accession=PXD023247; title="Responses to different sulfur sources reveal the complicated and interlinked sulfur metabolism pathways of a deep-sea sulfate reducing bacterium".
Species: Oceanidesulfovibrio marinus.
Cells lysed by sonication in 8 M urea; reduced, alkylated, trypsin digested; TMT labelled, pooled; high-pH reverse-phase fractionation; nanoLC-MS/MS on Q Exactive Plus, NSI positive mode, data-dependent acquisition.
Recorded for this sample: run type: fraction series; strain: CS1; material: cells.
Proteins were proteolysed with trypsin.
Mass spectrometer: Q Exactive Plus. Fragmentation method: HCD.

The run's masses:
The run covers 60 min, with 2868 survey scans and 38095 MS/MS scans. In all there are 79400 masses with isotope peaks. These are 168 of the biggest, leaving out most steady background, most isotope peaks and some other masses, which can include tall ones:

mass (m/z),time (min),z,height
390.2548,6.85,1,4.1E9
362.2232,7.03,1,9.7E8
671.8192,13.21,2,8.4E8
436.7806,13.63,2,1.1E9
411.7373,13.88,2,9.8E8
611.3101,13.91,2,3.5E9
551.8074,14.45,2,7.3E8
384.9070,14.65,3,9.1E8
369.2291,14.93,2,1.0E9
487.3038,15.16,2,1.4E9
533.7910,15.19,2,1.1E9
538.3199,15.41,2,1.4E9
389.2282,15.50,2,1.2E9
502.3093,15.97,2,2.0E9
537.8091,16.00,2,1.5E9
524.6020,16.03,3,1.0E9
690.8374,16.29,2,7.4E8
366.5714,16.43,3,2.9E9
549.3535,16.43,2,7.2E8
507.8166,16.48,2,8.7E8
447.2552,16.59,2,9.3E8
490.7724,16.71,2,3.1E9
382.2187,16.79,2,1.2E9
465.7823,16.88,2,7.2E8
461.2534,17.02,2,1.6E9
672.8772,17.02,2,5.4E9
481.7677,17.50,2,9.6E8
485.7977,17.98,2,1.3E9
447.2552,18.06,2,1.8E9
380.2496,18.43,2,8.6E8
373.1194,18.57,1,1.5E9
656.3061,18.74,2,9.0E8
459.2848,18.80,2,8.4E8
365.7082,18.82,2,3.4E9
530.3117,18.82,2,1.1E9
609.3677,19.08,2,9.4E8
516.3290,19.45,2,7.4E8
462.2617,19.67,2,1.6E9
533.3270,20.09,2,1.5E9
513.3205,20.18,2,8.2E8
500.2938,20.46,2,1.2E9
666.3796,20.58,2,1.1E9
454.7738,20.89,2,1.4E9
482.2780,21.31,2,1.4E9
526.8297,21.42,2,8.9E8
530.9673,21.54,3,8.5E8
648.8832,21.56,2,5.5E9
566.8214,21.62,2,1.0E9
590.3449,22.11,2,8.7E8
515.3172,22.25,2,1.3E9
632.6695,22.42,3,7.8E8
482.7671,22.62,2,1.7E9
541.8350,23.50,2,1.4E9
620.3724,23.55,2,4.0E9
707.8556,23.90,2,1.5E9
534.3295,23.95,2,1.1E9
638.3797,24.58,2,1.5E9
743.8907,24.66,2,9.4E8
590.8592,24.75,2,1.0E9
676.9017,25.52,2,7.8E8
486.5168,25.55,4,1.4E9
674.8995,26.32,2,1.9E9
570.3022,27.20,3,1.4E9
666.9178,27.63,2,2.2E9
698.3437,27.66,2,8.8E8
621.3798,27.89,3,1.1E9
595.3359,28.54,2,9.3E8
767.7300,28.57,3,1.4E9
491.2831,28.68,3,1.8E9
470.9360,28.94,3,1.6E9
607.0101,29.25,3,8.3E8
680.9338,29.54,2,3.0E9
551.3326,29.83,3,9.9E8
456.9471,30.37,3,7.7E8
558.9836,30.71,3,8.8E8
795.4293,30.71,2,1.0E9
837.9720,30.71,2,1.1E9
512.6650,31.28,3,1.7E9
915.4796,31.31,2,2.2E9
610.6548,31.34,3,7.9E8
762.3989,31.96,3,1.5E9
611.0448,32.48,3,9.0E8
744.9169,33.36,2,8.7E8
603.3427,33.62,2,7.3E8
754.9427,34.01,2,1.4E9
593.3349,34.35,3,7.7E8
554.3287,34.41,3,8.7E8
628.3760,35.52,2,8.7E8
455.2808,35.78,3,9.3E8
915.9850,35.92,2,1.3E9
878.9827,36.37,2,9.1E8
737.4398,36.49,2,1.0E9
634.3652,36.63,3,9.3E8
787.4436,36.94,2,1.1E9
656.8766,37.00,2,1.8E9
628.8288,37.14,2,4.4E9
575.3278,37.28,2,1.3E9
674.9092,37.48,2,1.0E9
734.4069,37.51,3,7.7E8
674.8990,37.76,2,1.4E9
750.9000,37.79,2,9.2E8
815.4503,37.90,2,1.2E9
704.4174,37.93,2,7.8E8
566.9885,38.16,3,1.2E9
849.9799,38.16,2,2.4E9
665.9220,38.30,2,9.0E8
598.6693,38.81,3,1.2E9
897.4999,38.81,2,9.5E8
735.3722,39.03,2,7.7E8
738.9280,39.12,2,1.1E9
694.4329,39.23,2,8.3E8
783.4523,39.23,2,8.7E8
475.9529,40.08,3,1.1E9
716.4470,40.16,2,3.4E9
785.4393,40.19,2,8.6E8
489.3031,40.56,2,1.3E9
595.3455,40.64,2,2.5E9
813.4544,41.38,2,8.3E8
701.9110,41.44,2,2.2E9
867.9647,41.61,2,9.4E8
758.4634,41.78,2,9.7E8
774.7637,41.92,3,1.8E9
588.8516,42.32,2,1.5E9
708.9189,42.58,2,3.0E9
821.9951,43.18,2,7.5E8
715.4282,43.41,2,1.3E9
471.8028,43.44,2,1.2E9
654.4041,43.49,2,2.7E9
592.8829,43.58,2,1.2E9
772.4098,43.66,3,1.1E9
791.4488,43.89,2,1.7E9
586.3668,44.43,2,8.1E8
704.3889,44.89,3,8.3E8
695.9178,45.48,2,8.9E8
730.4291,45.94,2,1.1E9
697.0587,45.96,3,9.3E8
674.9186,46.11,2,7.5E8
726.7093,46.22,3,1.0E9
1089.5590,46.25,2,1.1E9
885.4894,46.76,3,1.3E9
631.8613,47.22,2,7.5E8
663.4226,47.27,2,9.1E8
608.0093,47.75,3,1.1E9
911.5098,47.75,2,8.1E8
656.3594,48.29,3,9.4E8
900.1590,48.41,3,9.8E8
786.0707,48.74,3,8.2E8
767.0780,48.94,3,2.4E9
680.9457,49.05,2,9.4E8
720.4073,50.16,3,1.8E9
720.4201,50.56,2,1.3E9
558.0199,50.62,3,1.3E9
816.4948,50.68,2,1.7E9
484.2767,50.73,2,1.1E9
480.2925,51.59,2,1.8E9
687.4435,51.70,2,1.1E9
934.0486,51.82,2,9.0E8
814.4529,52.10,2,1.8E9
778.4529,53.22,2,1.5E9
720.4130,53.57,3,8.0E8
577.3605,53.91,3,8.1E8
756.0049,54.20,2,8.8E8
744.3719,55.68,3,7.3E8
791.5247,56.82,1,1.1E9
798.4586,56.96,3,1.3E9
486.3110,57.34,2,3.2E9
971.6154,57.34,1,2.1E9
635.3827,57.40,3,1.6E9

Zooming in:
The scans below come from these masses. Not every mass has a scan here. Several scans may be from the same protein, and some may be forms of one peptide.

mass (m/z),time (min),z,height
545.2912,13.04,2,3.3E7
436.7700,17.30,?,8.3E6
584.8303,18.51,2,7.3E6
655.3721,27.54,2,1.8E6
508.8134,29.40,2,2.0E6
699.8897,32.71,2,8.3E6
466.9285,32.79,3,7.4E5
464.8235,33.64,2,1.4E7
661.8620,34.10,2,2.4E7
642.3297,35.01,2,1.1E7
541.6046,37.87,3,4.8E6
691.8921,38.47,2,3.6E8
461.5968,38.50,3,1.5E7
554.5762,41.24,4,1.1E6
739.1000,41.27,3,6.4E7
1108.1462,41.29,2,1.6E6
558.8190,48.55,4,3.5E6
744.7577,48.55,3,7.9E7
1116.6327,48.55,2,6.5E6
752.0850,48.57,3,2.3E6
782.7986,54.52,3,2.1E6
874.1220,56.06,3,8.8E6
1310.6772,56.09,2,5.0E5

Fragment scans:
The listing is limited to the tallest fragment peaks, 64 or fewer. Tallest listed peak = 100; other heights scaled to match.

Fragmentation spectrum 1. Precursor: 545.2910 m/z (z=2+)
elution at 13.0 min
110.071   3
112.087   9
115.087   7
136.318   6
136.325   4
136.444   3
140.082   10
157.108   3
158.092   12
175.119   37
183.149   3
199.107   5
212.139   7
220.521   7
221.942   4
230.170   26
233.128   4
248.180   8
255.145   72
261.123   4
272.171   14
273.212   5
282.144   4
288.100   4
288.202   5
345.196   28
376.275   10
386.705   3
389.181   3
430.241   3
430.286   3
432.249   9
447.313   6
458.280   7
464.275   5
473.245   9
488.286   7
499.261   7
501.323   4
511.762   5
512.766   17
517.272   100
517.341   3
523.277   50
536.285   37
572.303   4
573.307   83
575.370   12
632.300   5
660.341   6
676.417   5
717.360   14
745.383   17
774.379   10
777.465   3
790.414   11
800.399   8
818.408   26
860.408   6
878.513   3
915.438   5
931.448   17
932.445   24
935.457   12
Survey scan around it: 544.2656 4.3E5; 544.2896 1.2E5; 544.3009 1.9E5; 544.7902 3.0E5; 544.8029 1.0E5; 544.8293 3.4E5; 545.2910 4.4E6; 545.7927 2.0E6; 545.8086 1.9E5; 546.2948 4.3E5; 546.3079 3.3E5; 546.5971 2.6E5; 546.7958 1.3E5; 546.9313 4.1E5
Call: [+229.1629]-DLDSGTPR (prob. 99%)
Annotation:
| m/z | ion |
|---|---|
| 517.272 | y_5 |
| 573.307 | b_3 |
| 255.145 | y_2-17 |
| 175.119 | y_1 |
| 536.285 | parent-18^2 |
| 345.196 | b_1 |
| 230.170 | cleaved tag |
| 818.408 | b_6 |
| 745.383 | y_7 |
| 717.360 | b_5 |
| 272.171 | y_2 |
| 158.092 | y_1-17 |
| 790.414 | a_6 |
| 112.087 | immonium R-17 |
| 800.399 | b_6-18 |
| 499.261 | y_5-18 |
| 458.280 | b_2 |
| 660.341 | b_4 |
| 632.300 | y_6 |
| 199.107 | internal TP |
| 157.108 | y_1-18 |
| 430.286 | a_2 |
| 430.241 | y_4 |

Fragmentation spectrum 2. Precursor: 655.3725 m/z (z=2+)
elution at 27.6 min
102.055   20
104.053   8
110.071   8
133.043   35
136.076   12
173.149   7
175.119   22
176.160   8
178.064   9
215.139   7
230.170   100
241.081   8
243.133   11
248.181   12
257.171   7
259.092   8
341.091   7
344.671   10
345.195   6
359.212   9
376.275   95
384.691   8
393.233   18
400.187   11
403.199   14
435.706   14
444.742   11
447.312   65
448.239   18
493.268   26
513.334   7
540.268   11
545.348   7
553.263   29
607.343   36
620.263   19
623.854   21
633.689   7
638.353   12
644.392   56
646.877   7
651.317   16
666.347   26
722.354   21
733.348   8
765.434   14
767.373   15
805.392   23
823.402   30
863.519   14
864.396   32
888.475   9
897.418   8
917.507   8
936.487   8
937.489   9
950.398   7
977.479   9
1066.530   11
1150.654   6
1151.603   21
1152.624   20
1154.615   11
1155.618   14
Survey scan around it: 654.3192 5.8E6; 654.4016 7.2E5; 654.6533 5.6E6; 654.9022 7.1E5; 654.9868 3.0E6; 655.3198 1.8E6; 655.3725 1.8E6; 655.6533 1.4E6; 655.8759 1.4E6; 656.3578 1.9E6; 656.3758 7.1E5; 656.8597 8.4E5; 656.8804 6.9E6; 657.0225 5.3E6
Call: [+229.1629]-YC[+57.0215]LPGGGK[+229.1629] (prob. 90%)
Annotation:
| m/z | ion |
|---|---|
| 230.170 | cleaved tag |
| 376.275 | y_1 |
| 644.392 | y_5 |
| 133.043 | immonium C(cam) |
| 553.263 | b_2 |
| 666.347 | b_3 |
| 393.233 | b_1 |
| 638.353 | a_3 |
| 136.076 | immonium Y |
| 917.507 | y_7 |

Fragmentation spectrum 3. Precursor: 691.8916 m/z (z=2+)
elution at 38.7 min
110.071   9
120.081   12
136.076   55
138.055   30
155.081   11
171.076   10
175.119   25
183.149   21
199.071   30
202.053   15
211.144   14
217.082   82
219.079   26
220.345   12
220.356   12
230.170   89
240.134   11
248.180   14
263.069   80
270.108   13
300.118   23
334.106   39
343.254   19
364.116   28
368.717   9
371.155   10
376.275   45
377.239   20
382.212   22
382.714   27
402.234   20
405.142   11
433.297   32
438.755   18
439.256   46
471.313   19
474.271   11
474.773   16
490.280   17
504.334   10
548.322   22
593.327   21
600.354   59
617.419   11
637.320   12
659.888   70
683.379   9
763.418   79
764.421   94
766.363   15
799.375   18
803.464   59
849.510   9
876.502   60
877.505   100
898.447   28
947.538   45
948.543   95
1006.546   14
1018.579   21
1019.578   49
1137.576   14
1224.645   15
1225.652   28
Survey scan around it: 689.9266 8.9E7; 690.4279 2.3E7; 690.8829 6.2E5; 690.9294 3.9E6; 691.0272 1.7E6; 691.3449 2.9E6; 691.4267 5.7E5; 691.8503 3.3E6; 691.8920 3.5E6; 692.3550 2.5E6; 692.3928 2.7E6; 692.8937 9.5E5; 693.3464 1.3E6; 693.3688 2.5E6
Call: [+229.1629]-FMEELQK[+229.1629] (prob. 90%)
Annotation:
| m/z | ion |
|---|---|
| 230.170 | cleaved tag |
| 376.275 | y_1 |
| 377.239 | b_1 |
| 766.363 | b_4 |
| 1006.546 | y_6 |
| 120.081 | immonium F |
| 637.320 | b_3 |
| 617.419 | y_3 |
| 504.334 | y_2 |
| 683.379 | parent-17^2 |

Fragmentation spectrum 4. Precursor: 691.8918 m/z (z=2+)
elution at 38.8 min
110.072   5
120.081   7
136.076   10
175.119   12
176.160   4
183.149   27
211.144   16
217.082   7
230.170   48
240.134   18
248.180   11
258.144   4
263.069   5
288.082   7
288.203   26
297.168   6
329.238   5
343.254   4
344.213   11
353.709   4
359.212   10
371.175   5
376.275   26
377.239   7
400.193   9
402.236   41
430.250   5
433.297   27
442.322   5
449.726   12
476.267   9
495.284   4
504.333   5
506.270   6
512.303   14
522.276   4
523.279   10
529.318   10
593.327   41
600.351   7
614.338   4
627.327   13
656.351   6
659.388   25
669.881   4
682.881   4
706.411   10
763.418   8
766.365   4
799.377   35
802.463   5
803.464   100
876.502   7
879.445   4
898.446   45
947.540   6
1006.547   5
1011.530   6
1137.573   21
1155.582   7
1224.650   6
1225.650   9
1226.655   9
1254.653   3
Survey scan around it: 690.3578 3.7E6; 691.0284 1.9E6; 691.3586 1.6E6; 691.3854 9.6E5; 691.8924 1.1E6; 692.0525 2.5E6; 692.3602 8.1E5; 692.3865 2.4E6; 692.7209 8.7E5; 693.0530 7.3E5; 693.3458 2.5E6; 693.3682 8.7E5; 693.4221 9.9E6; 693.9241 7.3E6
Same precursor as scan 3 and at about the same time. Shared peaks include scan 3's b_1, b_4, y_1, y_2 and y_6.
Call: [+229.1629]-FMEELQK[+229.1629] (prob. 90%)
Annotation:
| m/z | ion |
|---|---|
| 230.170 | cleaved tag |
| 376.275 | y_1 |
| 120.081 | immonium F |
| 377.239 | b_1 |
| 504.333 | y_2 |
| 1006.547 | y_6 |
| 682.881 | parent-18^2 |
| 766.365 | b_4 |
| 879.445 | b_5 |

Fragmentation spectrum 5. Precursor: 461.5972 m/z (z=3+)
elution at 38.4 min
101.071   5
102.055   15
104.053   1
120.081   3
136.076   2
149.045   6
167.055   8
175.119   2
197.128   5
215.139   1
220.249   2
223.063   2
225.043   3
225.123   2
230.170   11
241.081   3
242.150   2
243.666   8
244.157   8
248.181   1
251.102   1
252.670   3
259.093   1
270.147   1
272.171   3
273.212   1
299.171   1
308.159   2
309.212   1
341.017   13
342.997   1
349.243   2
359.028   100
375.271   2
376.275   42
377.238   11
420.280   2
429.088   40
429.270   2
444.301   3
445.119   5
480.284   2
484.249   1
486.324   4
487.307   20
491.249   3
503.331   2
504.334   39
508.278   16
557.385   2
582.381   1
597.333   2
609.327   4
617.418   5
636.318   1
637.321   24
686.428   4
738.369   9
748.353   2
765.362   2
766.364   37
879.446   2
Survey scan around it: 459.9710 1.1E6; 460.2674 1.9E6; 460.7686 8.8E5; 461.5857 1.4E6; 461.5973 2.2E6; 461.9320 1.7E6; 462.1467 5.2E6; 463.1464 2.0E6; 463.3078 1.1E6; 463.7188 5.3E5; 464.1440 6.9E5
The same neutral mass as scan 4, in a different charge state and at about the same time. Recurring here: that scan's b_1, b_4, b_5, y_1 and y_2.
Call: [+229.1629]-FMEELQK[+229.1629] (prob. 99%)
Annotation:
| m/z | ion |
|---|---|
| 376.275 | y_1 |
| 504.334 | y_2 |
| 766.364 | b_4 |
| 637.321 | b_3 |
| 487.307 | y_2-17 |
| 508.278 | b_2 |
| 102.055 | immonium E |
| 230.170 | cleaved tag |
| 377.238 | b_1 |
| 738.369 | a_4 |
| 244.157 | y_2-17^2 |
| 617.418 | y_3 |
| 101.071 | immonium Q |
| 486.324 | y_2-18 |
| 609.327 | a_3 |
| 241.081 | internal EE-18 |
| 120.081 | immonium F |
| 252.670 | y_2^2 |
| 879.446 | b_5 |
| 349.243 | a_1 |
| 748.353 | b_4-18 |
| 242.150 | internal LQ |
| 480.284 | a_2 |
| 259.093 | internal EE |
| 309.212 | y_3^2 |
| 104.053 | immonium M |

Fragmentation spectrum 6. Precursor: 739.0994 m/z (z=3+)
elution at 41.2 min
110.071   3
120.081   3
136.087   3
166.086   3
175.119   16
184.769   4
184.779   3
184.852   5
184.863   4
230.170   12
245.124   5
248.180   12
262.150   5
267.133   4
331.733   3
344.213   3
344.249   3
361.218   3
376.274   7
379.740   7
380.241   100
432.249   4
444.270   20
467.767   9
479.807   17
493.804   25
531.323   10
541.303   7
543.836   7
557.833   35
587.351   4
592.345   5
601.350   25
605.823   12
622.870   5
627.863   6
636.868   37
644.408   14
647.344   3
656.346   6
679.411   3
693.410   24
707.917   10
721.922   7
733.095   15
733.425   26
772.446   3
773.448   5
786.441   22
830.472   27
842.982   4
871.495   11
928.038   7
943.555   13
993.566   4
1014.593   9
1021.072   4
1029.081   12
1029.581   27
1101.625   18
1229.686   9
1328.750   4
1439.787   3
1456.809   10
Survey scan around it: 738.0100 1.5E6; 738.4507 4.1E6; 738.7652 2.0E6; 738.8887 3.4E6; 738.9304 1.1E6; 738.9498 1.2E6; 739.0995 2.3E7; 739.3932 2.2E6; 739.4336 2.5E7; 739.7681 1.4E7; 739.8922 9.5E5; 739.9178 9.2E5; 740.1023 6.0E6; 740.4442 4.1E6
Call: [+229.1629]-GK[+229.1629]DQVQSALGEIGLVSR (prob. 99%)
Annotation:
| m/z | ion |
|---|---|
| 380.241 | b_3^2 |
| 636.868 | b_8^2 |
| 557.833 | b_6^2 |
| 830.472 | y_8 |
| 733.425 | parent-17^3 |
| 493.804 | b_5^2 |
| 601.350 | b_7^2 |
| 693.410 | b_9^2 |
| 786.441 | b_11^2 |
| 444.270 | b_4^2 |
| 1101.625 | y_11 |
| 175.119 | y_1 |
| 733.095 | parent-18^3 |
| 644.408 | y_6 |
| 943.555 | y_9 |
| 230.170 | cleaved tag |
| 871.495 | b_13^2 |
| 1456.809 | y_14 |
| 531.323 | y_5 |
| 1014.593 | y_10 |
| 1229.686 | y_12 |
| 928.038 | b_14^2 |
| 721.922 | b_10^2 |
| 627.863 | b_8-18^2 |
| 245.124 | y_2-17 |
| 262.150 | y_2 |
| 773.448 | y_7 |
| 592.345 | b_7-18^2 |
| 842.982 | b_12^2 |
| 1328.750 | y_13 |
| 1439.787 | y_14-17 |
| 361.218 | y_3 |

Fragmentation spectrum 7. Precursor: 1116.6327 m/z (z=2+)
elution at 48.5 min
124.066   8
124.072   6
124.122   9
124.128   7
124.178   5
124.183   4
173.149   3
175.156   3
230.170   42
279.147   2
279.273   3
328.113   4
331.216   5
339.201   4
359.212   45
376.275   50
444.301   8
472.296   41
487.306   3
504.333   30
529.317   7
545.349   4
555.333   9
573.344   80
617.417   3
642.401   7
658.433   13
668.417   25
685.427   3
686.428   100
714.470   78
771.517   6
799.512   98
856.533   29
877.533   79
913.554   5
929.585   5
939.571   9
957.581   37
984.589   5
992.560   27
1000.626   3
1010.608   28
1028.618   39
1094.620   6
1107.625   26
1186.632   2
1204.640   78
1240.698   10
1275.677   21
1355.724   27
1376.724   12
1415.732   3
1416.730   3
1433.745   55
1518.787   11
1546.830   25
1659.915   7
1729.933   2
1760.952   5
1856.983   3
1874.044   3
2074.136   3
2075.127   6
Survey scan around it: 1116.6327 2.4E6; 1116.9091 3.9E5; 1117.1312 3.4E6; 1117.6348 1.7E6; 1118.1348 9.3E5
Call: [+229.1629]-ELTIIGTAPDDYPLQK[+229.1629] (prob. 99%)
Annotation:
| m/z | ion |
|---|---|
| 686.428 | b_4 |
| 799.512 | b_5 |
| 573.344 | b_3 |
| 877.533 | y_5 |
| 714.470 | y_4 |
| 1204.640 | y_8 |
| 1433.745 | y_11 |
| 376.275 | y_1 |
| 359.212 | b_1 |
| 230.170 | cleaved tag |
| 472.296 | b_2 |
| 1028.618 | b_8 |
| 957.581 | b_7 |
| 504.333 | y_2 |
| 856.533 | b_6 |
| 1010.608 | b_8-18 |
| 992.560 | y_6 |
| 1355.724 | b_11 |
| 1107.625 | parent-18^2 |
| 1546.830 | y_12 |
| 668.417 | b_4-18 |
| 1275.677 | y_9 |
| 658.433 | a_4 |
| 1376.724 | y_10 |
| 1518.787 | b_12 |
| 1240.698 | b_10 |
| 555.333 | b_3-18 |
| 939.571 | b_7-18 |
| 444.301 | a_2 |
| 1659.915 | y_13 |
| 771.517 | a_5 |
| 331.216 | a_1 |
| 929.585 | a_7 |
| 1760.952 | y_14 |
| 545.349 | a_3 |
| 328.113 | internal PDD |
| 339.201 | internal PLQ |
| 1416.730 | y_11-17 |
| 1415.732 | y_11-18 |
| 487.306 | y_2-17 |
| 617.417 | y_3 |
| 1874.044 | y_15 |
| 1000.626 | a_8 |
| 1856.983 | b_15 |
| 1186.632 | y_8-18 |

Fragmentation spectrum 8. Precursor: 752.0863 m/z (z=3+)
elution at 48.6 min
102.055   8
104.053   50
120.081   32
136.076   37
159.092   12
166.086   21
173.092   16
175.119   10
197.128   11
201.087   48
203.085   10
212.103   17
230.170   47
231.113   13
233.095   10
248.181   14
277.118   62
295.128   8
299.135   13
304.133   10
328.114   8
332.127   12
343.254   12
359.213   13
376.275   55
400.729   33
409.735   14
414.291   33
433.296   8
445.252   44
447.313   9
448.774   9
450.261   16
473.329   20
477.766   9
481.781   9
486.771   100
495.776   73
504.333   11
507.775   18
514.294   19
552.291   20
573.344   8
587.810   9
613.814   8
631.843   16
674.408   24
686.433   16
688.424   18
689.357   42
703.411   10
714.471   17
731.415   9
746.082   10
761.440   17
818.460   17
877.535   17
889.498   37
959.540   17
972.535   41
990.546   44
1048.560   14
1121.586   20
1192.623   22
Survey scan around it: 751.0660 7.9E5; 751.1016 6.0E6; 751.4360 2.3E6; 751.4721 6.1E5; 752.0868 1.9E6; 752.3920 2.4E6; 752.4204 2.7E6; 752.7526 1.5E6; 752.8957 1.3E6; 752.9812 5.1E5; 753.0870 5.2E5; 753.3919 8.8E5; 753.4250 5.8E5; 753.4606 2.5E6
Call: [+229.1629]-ELTIIGTAPDDYPLQK[+229.1629] + a sodium ion in place of a proton (+21.982 Da) (site open) (prob. 40%)
Annotation:
| m/z | ion |
|---|---|
| 376.275 | y_1 |
| 230.170 | cleaved tag |
| 136.076 | immonium Y |
| 507.775 | y_6^2 |
| 877.535 | y_5 |
| 714.471 | y_4 |
| 686.433 | b_4 |
| 359.213 | b_1 |
| 504.333 | y_2 |
| 746.082 | parent-18^3 |
| 102.055 | immonium E |
| 573.344 | b_3 |
| 613.814 | y_8^2 |

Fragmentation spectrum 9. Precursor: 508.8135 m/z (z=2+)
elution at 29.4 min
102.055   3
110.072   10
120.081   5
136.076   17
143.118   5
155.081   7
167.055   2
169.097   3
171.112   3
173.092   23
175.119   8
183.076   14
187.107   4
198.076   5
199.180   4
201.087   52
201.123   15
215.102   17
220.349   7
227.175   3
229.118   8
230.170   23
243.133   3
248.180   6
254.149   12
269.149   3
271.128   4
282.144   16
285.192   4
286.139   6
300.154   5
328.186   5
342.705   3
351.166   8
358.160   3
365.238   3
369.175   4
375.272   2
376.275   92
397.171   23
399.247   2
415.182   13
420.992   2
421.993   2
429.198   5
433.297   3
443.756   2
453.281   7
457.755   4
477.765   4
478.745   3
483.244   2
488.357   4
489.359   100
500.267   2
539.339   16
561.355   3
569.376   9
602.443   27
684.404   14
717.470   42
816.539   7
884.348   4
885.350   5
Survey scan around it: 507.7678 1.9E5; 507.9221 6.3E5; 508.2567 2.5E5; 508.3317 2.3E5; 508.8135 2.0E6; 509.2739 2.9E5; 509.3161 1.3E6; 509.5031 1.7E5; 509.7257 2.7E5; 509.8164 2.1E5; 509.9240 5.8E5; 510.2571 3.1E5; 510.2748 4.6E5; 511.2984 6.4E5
Call: EAVDILK[+229.1629] (prob. 98%)
Annotation:
| m/z | ion |
|---|---|
| 489.359 | y_2 |
| 376.275 | y_1 |
| 201.087 | b_2 |
| 717.470 | y_4 |
| 602.443 | y_3 |
| 397.171 | b_4-18 |
| 230.170 | cleaved tag |
| 173.092 | a_2 |
| 215.102 | internal VD |
| 282.144 | b_3-18 |
| 201.123 | internal DI-28 |
| 183.076 | b_2-18 |
| 415.182 | b_4 |
| 229.118 | internal DI |
| 816.539 | y_5 |
| 286.139 | internal AVD |
| 143.118 | internal AV-28 |
| 300.154 | b_3 |
| 328.186 | internal VDI |
| 199.180 | internal IL-28 |
| 187.107 | internal VD-28 |
| 102.055 | a_1 |
| 171.112 | internal AV |
| 227.175 | internal IL |

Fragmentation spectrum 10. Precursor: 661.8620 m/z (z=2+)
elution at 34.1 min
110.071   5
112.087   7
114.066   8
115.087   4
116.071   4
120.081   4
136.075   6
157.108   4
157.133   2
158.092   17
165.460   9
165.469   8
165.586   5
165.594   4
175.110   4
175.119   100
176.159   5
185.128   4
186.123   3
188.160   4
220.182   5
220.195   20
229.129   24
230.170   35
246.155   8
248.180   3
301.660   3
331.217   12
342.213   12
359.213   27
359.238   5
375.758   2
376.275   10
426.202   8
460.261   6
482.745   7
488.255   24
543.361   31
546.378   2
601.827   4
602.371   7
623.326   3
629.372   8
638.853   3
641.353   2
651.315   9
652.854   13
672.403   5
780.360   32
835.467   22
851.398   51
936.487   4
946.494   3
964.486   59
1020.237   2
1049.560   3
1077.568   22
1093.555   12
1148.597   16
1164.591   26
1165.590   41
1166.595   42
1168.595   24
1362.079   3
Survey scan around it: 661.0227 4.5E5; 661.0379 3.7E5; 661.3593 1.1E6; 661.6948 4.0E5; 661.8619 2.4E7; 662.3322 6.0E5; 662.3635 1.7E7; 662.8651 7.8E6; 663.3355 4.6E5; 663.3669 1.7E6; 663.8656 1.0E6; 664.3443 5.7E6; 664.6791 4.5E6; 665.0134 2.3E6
Call: [+229.1629]-EEYEALLAR (prob. 99%)
Annotation:
| m/z | ion |
|---|---|
| 175.119 | y_1 |
| 964.486 | b_6 |
| 851.398 | b_5 |
| 230.170 | cleaved tag |
| 780.360 | b_4 |
| 543.361 | y_5 |
| 359.213 | b_1 |
| 229.129 | y_2-17 |
| 488.255 | b_2 |
| 1077.568 | b_7 |
| 835.467 | y_7 |
| 158.092 | y_1-17 |
| 1148.597 | b_8 |
| 652.854 | parent-18^2 |
| 331.217 | a_1 |
| 342.213 | y_3-17 |
| 651.315 | b_3 |
| 246.155 | y_2 |
| 112.087 | immonium R-17 |
| 460.261 | a_2 |
| 136.075 | immonium Y |
| 672.403 | y_6 |
| 359.238 | y_3 |
| 185.128 | internal AL |
| 157.108 | y_1-18 |
| 936.487 | a_6 |
| 946.494 | y_8-18 |
| 623.326 | a_3 |
| 157.133 | internal AL-28 |

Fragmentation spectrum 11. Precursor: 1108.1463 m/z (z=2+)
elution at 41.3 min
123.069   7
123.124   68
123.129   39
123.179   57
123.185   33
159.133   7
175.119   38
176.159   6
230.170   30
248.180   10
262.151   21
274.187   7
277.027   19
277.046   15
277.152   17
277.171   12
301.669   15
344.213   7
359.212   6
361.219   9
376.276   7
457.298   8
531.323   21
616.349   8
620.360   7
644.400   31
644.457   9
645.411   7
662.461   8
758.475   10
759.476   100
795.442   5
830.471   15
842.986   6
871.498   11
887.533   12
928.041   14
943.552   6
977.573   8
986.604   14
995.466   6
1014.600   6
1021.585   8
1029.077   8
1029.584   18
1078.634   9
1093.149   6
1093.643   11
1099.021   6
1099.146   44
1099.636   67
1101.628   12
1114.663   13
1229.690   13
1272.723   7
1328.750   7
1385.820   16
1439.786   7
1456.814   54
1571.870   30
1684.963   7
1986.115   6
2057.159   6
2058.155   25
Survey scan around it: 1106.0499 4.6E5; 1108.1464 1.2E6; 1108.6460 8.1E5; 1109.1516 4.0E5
The same neutral mass as scan 6, in a different charge state and at about the same time. Recurring here: that scan's y_6, y_8, y_9, y_10, y_11, y_12, y_13 and y_14.
Call: [+229.1629]-GK[+229.1629]DQVQSALGEIGLVSR (prob. 99%)
Annotation:
| m/z | ion |
|---|---|
| 759.476 | b_3 |
| 1099.636 | parent-17^2 |
| 1456.814 | y_14 |
| 1099.146 | parent-18^2 |
| 175.119 | y_1 |
| 644.400 | y_6 |
| 1571.870 | b_11 |
| 230.170 | cleaved tag |
| 531.323 | y_5 |
| 262.151 | y_2 |
| 1385.820 | b_9 |
| 830.471 | y_8 |
| 986.604 | b_5 |
| 928.041 | b_14^2 |
| 1229.690 | y_12 |
| 1114.663 | b_6 |
| 1101.628 | y_11 |
| 887.533 | b_4 |
| 871.498 | b_13^2 |
| 361.219 | y_3 |
| 644.457 | b_2 |
| 977.573 | b_15^2 |
| 1684.963 | b_12 |
| 1272.723 | b_8 |
| 1439.786 | y_14-17 |
| 1328.750 | y_13 |
| 1014.600 | y_10 |
| 943.552 | y_9 |
| 842.986 | b_12^2 |

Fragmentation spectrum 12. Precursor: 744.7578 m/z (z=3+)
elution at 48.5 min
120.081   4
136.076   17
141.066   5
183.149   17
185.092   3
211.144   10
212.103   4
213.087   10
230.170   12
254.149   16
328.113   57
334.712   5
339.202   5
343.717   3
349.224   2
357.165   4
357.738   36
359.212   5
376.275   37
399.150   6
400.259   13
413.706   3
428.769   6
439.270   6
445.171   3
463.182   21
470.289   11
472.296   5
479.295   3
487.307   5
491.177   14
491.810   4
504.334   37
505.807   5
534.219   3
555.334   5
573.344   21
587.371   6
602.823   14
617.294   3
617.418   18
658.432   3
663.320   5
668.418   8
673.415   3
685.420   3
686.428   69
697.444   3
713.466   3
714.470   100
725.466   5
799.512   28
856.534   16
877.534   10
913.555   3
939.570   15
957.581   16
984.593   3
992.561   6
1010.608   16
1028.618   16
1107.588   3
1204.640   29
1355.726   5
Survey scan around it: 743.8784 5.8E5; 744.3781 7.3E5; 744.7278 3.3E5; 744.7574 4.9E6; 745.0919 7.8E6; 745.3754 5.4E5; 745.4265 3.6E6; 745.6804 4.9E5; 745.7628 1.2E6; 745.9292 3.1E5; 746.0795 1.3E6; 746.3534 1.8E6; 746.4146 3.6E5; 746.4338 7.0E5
Same neutral mass as scan 7, at another charge and at about the same time. Shared peaks include that scan's b_11, y_1, y_2, y_3, y_4, y_5, y_6 and y_8.
Call: [+229.1629]-ELTIIGTAPDDYPLQK[+229.1629] (prob. 99%)
Annotation:
| m/z | ion |
|---|---|
| 714.470 | y_4 |
| 686.428 | b_4 |
| 328.113 | internal PDD |
| 504.334 | y_2 |
| 376.275 | y_1 |
| 357.738 | y_4^2 |
| 1204.640 | y_8 |
| 799.512 | b_5 |
| 573.344 | b_3 |
| 617.418 | y_3 |
| 136.076 | immonium Y |
| 183.149 | internal PL-28 |
| 856.534 | b_6 |
| 1010.608 | b_8-18 |
| 1028.618 | b_8 |
| 957.581 | b_7 |
| 939.570 | b_7-18 |
| 491.177 | internal PDDY |
| 602.823 | y_8^2 |
| 230.170 | cleaved tag |
| 211.144 | internal PL |
| 877.534 | y_5 |
| 213.087 | internal PD |
| 668.418 | b_4-18 |
| 439.270 | y_5^2 |
| 992.561 | y_6 |
| 399.150 | internal APDD |
| 472.296 | b_2 |
| 359.212 | b_1 |
| 339.202 | internal PLQ |
| 487.307 | y_2-17 |
| 1355.726 | b_11 |
| 555.334 | b_3-18 |
| 658.432 | a_4 |
| 697.444 | y_4-17 |
| 185.092 | internal PD-28 |
| 1107.588 | y_7 |
| 349.224 | y_4-17^2 |

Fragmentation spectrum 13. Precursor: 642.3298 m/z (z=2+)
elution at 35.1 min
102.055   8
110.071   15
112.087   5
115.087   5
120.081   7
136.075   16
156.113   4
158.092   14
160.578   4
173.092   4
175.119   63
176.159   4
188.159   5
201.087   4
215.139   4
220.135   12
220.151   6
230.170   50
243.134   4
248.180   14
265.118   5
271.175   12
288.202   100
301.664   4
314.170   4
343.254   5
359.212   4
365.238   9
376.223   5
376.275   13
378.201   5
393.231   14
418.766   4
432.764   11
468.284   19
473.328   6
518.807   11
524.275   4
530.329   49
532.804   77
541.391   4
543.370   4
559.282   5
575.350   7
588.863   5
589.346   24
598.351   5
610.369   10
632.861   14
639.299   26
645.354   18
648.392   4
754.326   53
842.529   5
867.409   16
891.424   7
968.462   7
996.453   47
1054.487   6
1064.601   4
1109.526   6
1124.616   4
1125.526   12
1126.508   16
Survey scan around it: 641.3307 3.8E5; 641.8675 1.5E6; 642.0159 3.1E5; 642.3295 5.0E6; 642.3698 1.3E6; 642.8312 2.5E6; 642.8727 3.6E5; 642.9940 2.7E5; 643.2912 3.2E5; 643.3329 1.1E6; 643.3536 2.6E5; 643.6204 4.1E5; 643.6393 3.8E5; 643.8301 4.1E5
Call: [+229.1629]-YMDDLEIR (prob. 99%)
Annotation:
| m/z | ion |
|---|---|
| 288.202 | y_2 |
| 175.119 | y_1 |
| 754.326 | b_4 |
| 230.170 | cleaved tag |
| 530.329 | y_4 |
| 996.453 | b_6 |
| 639.299 | b_3 |
| 645.354 | y_5 |
| 867.409 | b_5 |
| 136.075 | immonium Y |
| 393.231 | b_1 |
| 158.092 | y_1-17 |
| 271.175 | y_2-17 |
| 365.238 | a_1 |
| 102.055 | immonium E |
| 968.462 | a_6 |
| 891.424 | y_7 |
| 1109.526 | b_7 |
| 112.087 | immonium R-17 |
| 215.139 | internal LE-28 |
| 243.134 | internal LE |
| 524.275 | b_2 |

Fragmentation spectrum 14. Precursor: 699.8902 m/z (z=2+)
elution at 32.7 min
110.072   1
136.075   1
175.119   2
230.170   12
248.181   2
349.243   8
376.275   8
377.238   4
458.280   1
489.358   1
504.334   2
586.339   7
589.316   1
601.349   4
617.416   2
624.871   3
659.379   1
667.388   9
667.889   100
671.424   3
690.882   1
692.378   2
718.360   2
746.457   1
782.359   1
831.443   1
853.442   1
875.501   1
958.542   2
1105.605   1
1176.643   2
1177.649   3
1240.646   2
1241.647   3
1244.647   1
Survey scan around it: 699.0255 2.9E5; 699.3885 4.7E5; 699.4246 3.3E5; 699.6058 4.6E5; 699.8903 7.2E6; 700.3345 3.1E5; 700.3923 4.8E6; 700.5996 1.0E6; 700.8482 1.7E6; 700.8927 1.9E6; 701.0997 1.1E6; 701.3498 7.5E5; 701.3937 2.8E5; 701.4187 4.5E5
Compared with scan 5, this peptide measures about 16.00 Da heavier. Recurring here: scan 5's b_1, y_1, y_2 and y_3. Shifted by that mass: scan 5's b_4 to 782.359.
Call: [+229.1629]-FM[+15.9949]EELQK[+229.1629] (prob. 90%)
Annotation:
| m/z | ion |
|---|---|
| 667.889 | parent-64^2 |
| 230.170 | cleaved tag |
| 349.243 | a_1 |
| 376.275 | y_1 |
| 377.238 | b_1 |
| 617.416 | y_3 |
| 504.334 | y_2 |
| 718.360 | b_4-64 |
| 958.542 | y_6-64 |
| 875.501 | y_5 |
| 690.882 | parent-18^2 |
| 589.316 | b_3-64 |
| 746.457 | y_4 |
| 831.443 | b_5-64 |
| 782.359 | b_4 |

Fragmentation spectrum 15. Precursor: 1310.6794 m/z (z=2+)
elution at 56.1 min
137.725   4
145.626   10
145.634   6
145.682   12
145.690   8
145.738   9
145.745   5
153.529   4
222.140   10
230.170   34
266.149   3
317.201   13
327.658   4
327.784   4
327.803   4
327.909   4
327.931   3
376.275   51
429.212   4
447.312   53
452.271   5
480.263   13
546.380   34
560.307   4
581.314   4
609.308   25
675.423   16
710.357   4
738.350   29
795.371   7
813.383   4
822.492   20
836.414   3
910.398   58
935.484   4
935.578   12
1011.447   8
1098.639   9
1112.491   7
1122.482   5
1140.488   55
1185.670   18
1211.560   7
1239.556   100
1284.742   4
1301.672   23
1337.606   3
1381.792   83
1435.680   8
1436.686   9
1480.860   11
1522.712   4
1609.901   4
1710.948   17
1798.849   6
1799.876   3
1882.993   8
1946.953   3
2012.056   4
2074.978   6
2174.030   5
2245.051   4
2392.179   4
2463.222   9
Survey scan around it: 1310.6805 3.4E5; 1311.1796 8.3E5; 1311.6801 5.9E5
Call: [+229.1629]-SYEEGDTEVPVSYLFEVAK[+229.1629] (prob. 99%)
Annotation:
| m/z | ion |
|---|---|
| 1239.556 | b_9 |
| 1381.792 | y_10 |
| 910.398 | b_6 |
| 1140.488 | b_8 |
| 447.312 | y_2 |
| 376.275 | y_1 |
| 546.380 | y_3 |
| 230.170 | cleaved tag |
| 738.350 | b_4 |
| 609.308 | b_3 |
| 1301.672 | parent-18^2 |
| 822.492 | y_5 |
| 1185.670 | y_8 |
| 1710.948 | y_13 |
| 675.423 | y_4 |
| 317.201 | b_1 |
| 480.263 | b_2 |
| 935.578 | y_6 |
| 1480.860 | y_11 |
| 1098.639 | y_7 |
| 1436.686 | b_11 iso1 |
| 1882.993 | y_15 |
| 1435.680 | b_11 |
| 1011.447 | b_7 |
| 1211.560 | a_9 |
| 795.371 | b_5 |
| 1112.491 | a_8 |
| 1798.849 | b_14 |
| 2074.978 | b_16 |
| 2174.030 | b_17 |
| 1122.482 | b_8-18 |
| 452.271 | a_2 |
| 1609.901 | y_12 |
| 710.357 | a_4 |
| 581.314 | a_3 |
| 2012.056 | y_16 |
| 560.307 | internal PVSYL |
| 1284.742 | y_9 |
| 1522.712 | b_12 |

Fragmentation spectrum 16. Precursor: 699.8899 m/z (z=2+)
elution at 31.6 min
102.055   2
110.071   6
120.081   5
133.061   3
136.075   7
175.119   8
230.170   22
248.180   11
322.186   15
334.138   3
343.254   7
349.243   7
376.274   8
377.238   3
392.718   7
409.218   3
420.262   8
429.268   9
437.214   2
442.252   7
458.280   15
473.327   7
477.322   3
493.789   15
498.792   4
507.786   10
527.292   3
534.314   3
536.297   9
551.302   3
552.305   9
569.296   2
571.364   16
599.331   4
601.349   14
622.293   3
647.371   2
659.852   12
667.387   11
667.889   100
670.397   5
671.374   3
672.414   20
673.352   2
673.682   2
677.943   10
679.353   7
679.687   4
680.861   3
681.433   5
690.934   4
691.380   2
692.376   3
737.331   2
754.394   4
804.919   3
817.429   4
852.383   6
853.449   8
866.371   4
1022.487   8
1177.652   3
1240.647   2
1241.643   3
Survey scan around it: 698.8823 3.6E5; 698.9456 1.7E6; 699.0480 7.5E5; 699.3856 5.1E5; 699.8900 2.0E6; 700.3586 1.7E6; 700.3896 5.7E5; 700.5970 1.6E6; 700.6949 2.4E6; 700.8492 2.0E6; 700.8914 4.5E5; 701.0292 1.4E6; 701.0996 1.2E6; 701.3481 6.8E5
Call: [+229.1629]-FM[+15.9949]EELQK[+229.1629] (prob. 85%)
Annotation:
| m/z | ion |
|---|---|
| 667.889 | parent-64^2 |
| 230.170 | cleaved tag |
| 376.274 | y_1 |
| 349.243 | a_1 |
| 120.081 | immonium F |
| 377.238 | b_1 |
| 102.055 | immonium E |
| 691.380 | parent-17^2 |

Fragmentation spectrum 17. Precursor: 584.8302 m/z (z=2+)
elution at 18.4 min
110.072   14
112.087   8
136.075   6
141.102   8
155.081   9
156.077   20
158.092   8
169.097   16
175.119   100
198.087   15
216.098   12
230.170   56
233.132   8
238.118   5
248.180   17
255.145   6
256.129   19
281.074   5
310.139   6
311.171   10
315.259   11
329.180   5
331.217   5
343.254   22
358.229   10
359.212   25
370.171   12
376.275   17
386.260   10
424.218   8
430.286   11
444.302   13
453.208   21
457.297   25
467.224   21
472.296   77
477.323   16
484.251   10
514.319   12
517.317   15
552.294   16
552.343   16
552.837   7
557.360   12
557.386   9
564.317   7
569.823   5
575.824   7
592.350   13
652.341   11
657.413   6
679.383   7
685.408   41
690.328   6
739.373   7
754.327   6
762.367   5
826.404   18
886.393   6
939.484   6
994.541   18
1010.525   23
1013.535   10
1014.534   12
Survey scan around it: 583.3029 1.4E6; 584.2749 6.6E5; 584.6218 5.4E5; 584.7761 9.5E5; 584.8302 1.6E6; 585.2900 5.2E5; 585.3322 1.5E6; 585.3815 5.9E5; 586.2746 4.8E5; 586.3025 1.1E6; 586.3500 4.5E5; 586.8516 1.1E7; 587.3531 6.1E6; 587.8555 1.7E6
Call: [+229.1629]-LSSPAPPDR (prob. 99%)
Annotation:
| m/z | ion |
|---|---|
| 175.119 | y_1 |
| 230.170 | cleaved tag |
| 685.408 | b_5 |
| 343.254 | b_1 |
| 467.224 | y_4-17 |
| 256.129 | internal SPA |
| 826.404 | y_8 |
| 994.541 | b_8 |
| 517.317 | b_3 |
| 370.171 | y_3-17 |
| 315.259 | a_1 |
| 430.286 | b_2 |
| 652.341 | y_6 |
| 484.251 | y_4 |
| 112.087 | immonium R-17 |
| 158.092 | y_1-17 |
| 739.373 | y_7 |
| 575.824 | parent-18^2 |
| 657.413 | a_5 |
| 310.139 | internal PPD |
| 238.118 | internal SPA-18 |

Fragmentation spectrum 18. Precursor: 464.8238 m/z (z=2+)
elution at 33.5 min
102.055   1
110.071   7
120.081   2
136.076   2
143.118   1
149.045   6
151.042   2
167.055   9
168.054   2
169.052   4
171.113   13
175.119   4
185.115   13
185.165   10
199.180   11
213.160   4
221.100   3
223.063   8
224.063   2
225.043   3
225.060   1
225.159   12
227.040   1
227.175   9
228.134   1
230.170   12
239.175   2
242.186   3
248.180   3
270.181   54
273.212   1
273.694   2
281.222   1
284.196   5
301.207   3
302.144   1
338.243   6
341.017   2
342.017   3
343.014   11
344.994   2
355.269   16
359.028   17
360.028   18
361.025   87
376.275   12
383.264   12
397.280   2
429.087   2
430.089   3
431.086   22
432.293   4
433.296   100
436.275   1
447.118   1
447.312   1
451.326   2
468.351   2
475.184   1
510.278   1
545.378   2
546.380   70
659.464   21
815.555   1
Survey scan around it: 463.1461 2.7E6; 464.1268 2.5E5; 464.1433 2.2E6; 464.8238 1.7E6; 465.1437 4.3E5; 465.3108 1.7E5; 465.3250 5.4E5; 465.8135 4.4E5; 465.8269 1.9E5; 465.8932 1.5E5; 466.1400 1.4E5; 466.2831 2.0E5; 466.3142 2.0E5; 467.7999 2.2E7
Call: LGVILGK[+229.1629] (prob. 99%)
Annotation:
| m/z | ion |
|---|---|
| 433.296 | y_2 |
| 546.380 | y_3 |
| 270.181 | b_3 |
| 659.464 | y_4 |
| 355.269 | a_4 |
| 171.113 | b_2 |
| 376.275 | y_1 |
| 383.264 | b_4 |
| 230.170 | cleaved tag |
| 199.180 | internal IL-28 |
| 185.165 | internal VI-28 |
| 227.175 | internal IL |
| 284.196 | internal ILG |
| 213.160 | internal VI |
| 242.186 | a_3 |
| 143.118 | a_2 |
| 815.555 | y_6 |

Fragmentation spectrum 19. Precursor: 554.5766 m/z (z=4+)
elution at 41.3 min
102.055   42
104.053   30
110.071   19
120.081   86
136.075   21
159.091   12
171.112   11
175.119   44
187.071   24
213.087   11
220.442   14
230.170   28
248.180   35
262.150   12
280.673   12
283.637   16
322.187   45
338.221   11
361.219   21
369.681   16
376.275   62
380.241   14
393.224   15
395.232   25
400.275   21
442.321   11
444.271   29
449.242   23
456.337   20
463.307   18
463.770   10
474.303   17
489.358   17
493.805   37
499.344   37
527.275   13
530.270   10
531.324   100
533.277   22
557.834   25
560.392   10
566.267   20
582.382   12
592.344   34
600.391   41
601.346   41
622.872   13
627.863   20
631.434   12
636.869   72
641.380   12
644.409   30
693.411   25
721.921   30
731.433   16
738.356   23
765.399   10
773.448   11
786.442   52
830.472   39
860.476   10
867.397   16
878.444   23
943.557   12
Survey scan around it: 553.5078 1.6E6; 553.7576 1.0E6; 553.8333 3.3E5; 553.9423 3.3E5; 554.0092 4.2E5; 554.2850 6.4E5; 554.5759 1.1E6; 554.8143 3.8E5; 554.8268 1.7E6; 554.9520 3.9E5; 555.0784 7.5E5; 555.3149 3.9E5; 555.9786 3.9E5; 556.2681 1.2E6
The same neutral mass as scan 11, in a different charge state and at about the same time. The peaks in common include that scan's y_1, y_2, y_3, y_5, y_6, y_8 and y_9.
Call: [+229.1629]-GK[+229.1629]DQVQSALGEIGLVSR (prob. 99%)
Annotation:
| m/z | ion |
|---|---|
| 531.324 | y_5 |
| 636.869 | b_8^2 |
| 786.442 | b_11^2 |
| 175.119 | y_1 |
| 102.055 | immonium E |
| 601.346 | b_7^2 |
| 830.472 | y_8 |
| 493.805 | b_5^2 |
| 592.344 | b_7-18^2 |
| 721.921 | b_10^2 |
| 644.409 | y_6 |
| 444.271 | b_4^2 |
| 230.170 | cleaved tag |
| 557.834 | b_6^2 |
| 693.411 | b_9^2 |
| 187.071 | internal GE |
| 361.219 | y_3 |
| 627.863 | b_8-18^2 |
| 474.303 | y_4 |
| 380.241 | b_3^2 |
| 943.557 | y_9 |
| 262.150 | y_2 |
| 171.112 | internal LG |
| 773.448 | y_7 |
| 463.770 | y_9-17^2 |

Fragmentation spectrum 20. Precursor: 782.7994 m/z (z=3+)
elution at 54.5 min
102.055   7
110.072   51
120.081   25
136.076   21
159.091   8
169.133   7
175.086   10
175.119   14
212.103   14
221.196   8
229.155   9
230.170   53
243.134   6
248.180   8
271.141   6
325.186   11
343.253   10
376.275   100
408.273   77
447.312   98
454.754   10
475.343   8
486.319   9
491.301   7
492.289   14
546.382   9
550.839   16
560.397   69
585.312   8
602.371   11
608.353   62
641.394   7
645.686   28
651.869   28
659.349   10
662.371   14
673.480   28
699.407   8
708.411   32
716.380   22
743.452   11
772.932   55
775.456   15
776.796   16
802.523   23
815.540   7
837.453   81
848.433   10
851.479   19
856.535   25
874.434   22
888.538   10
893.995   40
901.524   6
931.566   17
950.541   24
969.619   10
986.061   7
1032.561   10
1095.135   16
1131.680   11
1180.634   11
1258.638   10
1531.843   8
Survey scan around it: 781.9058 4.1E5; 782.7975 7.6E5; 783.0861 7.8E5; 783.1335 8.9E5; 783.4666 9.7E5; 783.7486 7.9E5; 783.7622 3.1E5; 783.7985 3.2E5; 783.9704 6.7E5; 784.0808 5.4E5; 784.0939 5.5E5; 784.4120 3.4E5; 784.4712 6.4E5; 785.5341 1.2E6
Call: [+229.1629]-IK[+229.1629]DGVEDSLEELLAK[+229.1629] (prob. 99%)
Annotation:
| m/z | ion |
|---|---|
| 376.275 | y_1 |
| 447.312 | y_2 |
| 837.453 | b_11^2 |
| 408.273 | b_3^2 |
| 560.397 | y_3 |
| 608.353 | b_7^2 |
| 772.932 | b_10^2 |
| 230.170 | cleaved tag |
| 893.995 | b_12^2 |
| 708.411 | b_9^2 |
| 651.869 | b_8^2 |
| 673.480 | y_4 |
| 950.541 | b_13^2 |
| 802.523 | y_5 |
| 931.566 | y_6 |
| 776.796 | parent-18^3 |
| 550.839 | b_6^2 |
| 1131.680 | y_8 |
| 343.253 | b_1 |
| 486.319 | b_5^2 |
| 1531.843 | y_12 |
| 699.407 | b_9-18^2 |
| 102.055 | immonium E |
| 815.540 | b_3 |
| 986.061 | b_14^2 |
| 243.134 | internal LE |

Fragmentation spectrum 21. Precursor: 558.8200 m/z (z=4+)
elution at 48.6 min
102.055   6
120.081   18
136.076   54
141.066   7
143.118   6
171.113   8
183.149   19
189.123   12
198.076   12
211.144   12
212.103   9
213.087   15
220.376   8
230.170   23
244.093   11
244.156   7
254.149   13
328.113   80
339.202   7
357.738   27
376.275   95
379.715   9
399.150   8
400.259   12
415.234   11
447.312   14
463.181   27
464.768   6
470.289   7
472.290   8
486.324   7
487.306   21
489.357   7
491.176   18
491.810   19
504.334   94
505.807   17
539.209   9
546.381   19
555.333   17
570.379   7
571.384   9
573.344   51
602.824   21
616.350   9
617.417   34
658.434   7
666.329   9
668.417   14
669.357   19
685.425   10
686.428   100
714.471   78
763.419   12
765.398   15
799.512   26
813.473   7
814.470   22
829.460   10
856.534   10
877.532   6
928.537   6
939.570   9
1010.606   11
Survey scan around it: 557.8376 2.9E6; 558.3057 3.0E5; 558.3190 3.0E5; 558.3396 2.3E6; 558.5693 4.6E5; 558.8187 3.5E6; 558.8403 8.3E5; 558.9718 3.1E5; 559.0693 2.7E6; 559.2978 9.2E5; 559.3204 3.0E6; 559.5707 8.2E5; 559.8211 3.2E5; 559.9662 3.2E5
Same neutral mass as scan 7, at another charge and at about the same time. Shared peaks include scan 7's b_4, b_5, b_6, y_1, y_2, y_3, y_4 and y_5.
Call: [+229.1629]-ELTIIGTAPDDYPLQK[+229.1629] (prob. 99%)
Annotation:
| m/z | ion |
|---|---|
| 686.428 | b_4 |
| 376.275 | y_1 |
| 504.334 | y_2 |
| 328.113 | internal PDD |
| 714.471 | y_4 |
| 136.076 | immonium Y |
| 573.344 | b_3 |
| 617.417 | y_3 |
| 357.738 | y_4^2 |
| 799.512 | b_5 |
| 230.170 | cleaved tag |
| 487.306 | y_2-17 |
| 602.824 | y_8^2 |
| 183.149 | internal PL-28 |
| 491.176 | internal PDDY |
| 555.333 | b_3-18 |
| 765.398 | y_12-17^2 |
| 213.087 | internal PD |
| 668.417 | b_4-18 |
| 211.144 | internal PL |
| 1010.606 | b_8-18 |
| 856.534 | b_6 |
| 939.570 | b_7-18 |
| 171.113 | internal IG |
| 399.150 | internal APDD |
| 486.324 | y_2-18 |
| 339.202 | internal PLQ |
| 658.434 | a_4 |
| 244.156 | y_2-17^2 |
| 877.532 | y_5 |
| 102.055 | immonium E |
| 143.118 | internal IG-28 |

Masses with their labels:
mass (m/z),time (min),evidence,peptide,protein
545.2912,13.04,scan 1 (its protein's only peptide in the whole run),[+229.1629]-DLDSGTPR,Flavocytochrome c (A0ABX6NBZ4) (rests on one peptide)
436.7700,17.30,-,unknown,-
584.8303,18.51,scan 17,[+229.1629]-LSSPAPPDR,Transcriptional repressor (A0A6P1ZGG3)
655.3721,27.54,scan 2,[+229.1629]-YC[+57.0215]LPGGGK[+229.1629],Transcriptional repressor (A0A6P1ZGG3)
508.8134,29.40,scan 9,EAVDILK[+229.1629],asnS
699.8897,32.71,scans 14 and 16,[+229.1629]-FM[+15.9949]EELQK[+229.1629],Polyhydroxyalkanoate synthesis regulator phasin (A0A6P1ZJK4)
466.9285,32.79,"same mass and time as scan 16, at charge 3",[+229.1629]-FM[+15.9949]EELQK[+229.1629],Polyhydroxyalkanoate synthesis regulator phasin (A0A6P1ZJK4)
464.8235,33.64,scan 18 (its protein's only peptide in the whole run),LGVILGK[+229.1629],CheW-like domain-containing protein (A0A6P1ZEH9) (rests on one peptide)
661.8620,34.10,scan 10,[+229.1629]-EEYEALLAR,Polyhydroxyalkanoate synthesis regulator phasin (A0A6P1ZJK4)
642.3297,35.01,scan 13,[+229.1629]-YMDDLEIR,Polyhydroxyalkanoate synthesis regulator phasin (A0A6P1ZJK4)
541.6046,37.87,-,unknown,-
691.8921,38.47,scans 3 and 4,[+229.1629]-FMEELQK[+229.1629],Polyhydroxyalkanoate synthesis regulator phasin (A0A6P1ZJK4)
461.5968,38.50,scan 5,[+229.1629]-FMEELQK[+229.1629],Polyhydroxyalkanoate synthesis regulator phasin (A0A6P1ZJK4)
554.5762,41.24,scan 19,[+229.1629]-GK[+229.1629]DQVQSALGEIGLVSR,Polyhydroxyalkanoate synthesis regulator phasin (A0A6P1ZJK4)
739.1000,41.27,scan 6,[+229.1629]-GK[+229.1629]DQVQSALGEIGLVSR,Polyhydroxyalkanoate synthesis regulator phasin (A0A6P1ZJK4)
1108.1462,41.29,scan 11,[+229.1629]-GK[+229.1629]DQVQSALGEIGLVSR,Polyhydroxyalkanoate synthesis regulator phasin (A0A6P1ZJK4)
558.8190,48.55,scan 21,[+229.1629]-ELTIIGTAPDDYPLQK[+229.1629],asnS
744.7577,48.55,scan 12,[+229.1629]-ELTIIGTAPDDYPLQK[+229.1629],asnS
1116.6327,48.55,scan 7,[+229.1629]-ELTIIGTAPDDYPLQK[+229.1629],asnS
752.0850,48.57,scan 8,[+229.1629]-ELTIIGTAPDDYPLQK[+229.1629] + a sodium ion in place of a proton (+21.982 Da) (site open) (only a guess),"asnS, if the peptide is right"
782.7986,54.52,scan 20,[+229.1629]-IK[+229.1629]DGVEDSLEELLAK[+229.1629],Polyhydroxyalkanoate synthesis regulator phasin (A0A6P1ZJK4)
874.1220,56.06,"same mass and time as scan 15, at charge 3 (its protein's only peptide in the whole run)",[+229.1629]-SYEEGDTEVPVSYLFEVAK[+229.1629],DNA-binding protein (A0A6P1Z9X6) (rests on one peptide)
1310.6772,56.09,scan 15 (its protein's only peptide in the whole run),[+229.1629]-SYEEGDTEVPVSYLFEVAK[+229.1629],DNA-binding protein (A0A6P1Z9X6) (rests on one peptide)

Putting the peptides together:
- Scans 2 and 17: 2 peptides of Transcriptional repressor (DQK91_17465, A0A6P1ZGG3). These scans cover residues 73-81 and 85-92 of its 151 residues.
- Scans 3, 4, 5, 6, 10, 11, 13, 14, 16, 19 and 20: 5 peptides of Polyhydroxyalkanoate synthesis regulator phasin (DQK91_09500, A0A6P1ZJK4). These scans cover residues 19-33 and 48-88 of its 108 residues.
- Scans 7, 9, 12 and 21: 2 peptides of Asparagine--tRNA ligase (asnS, A0A6P1ZBL7). These scans cover residues 93-108 and 308-314 of its 462 residues. Scan 8 may belong here too.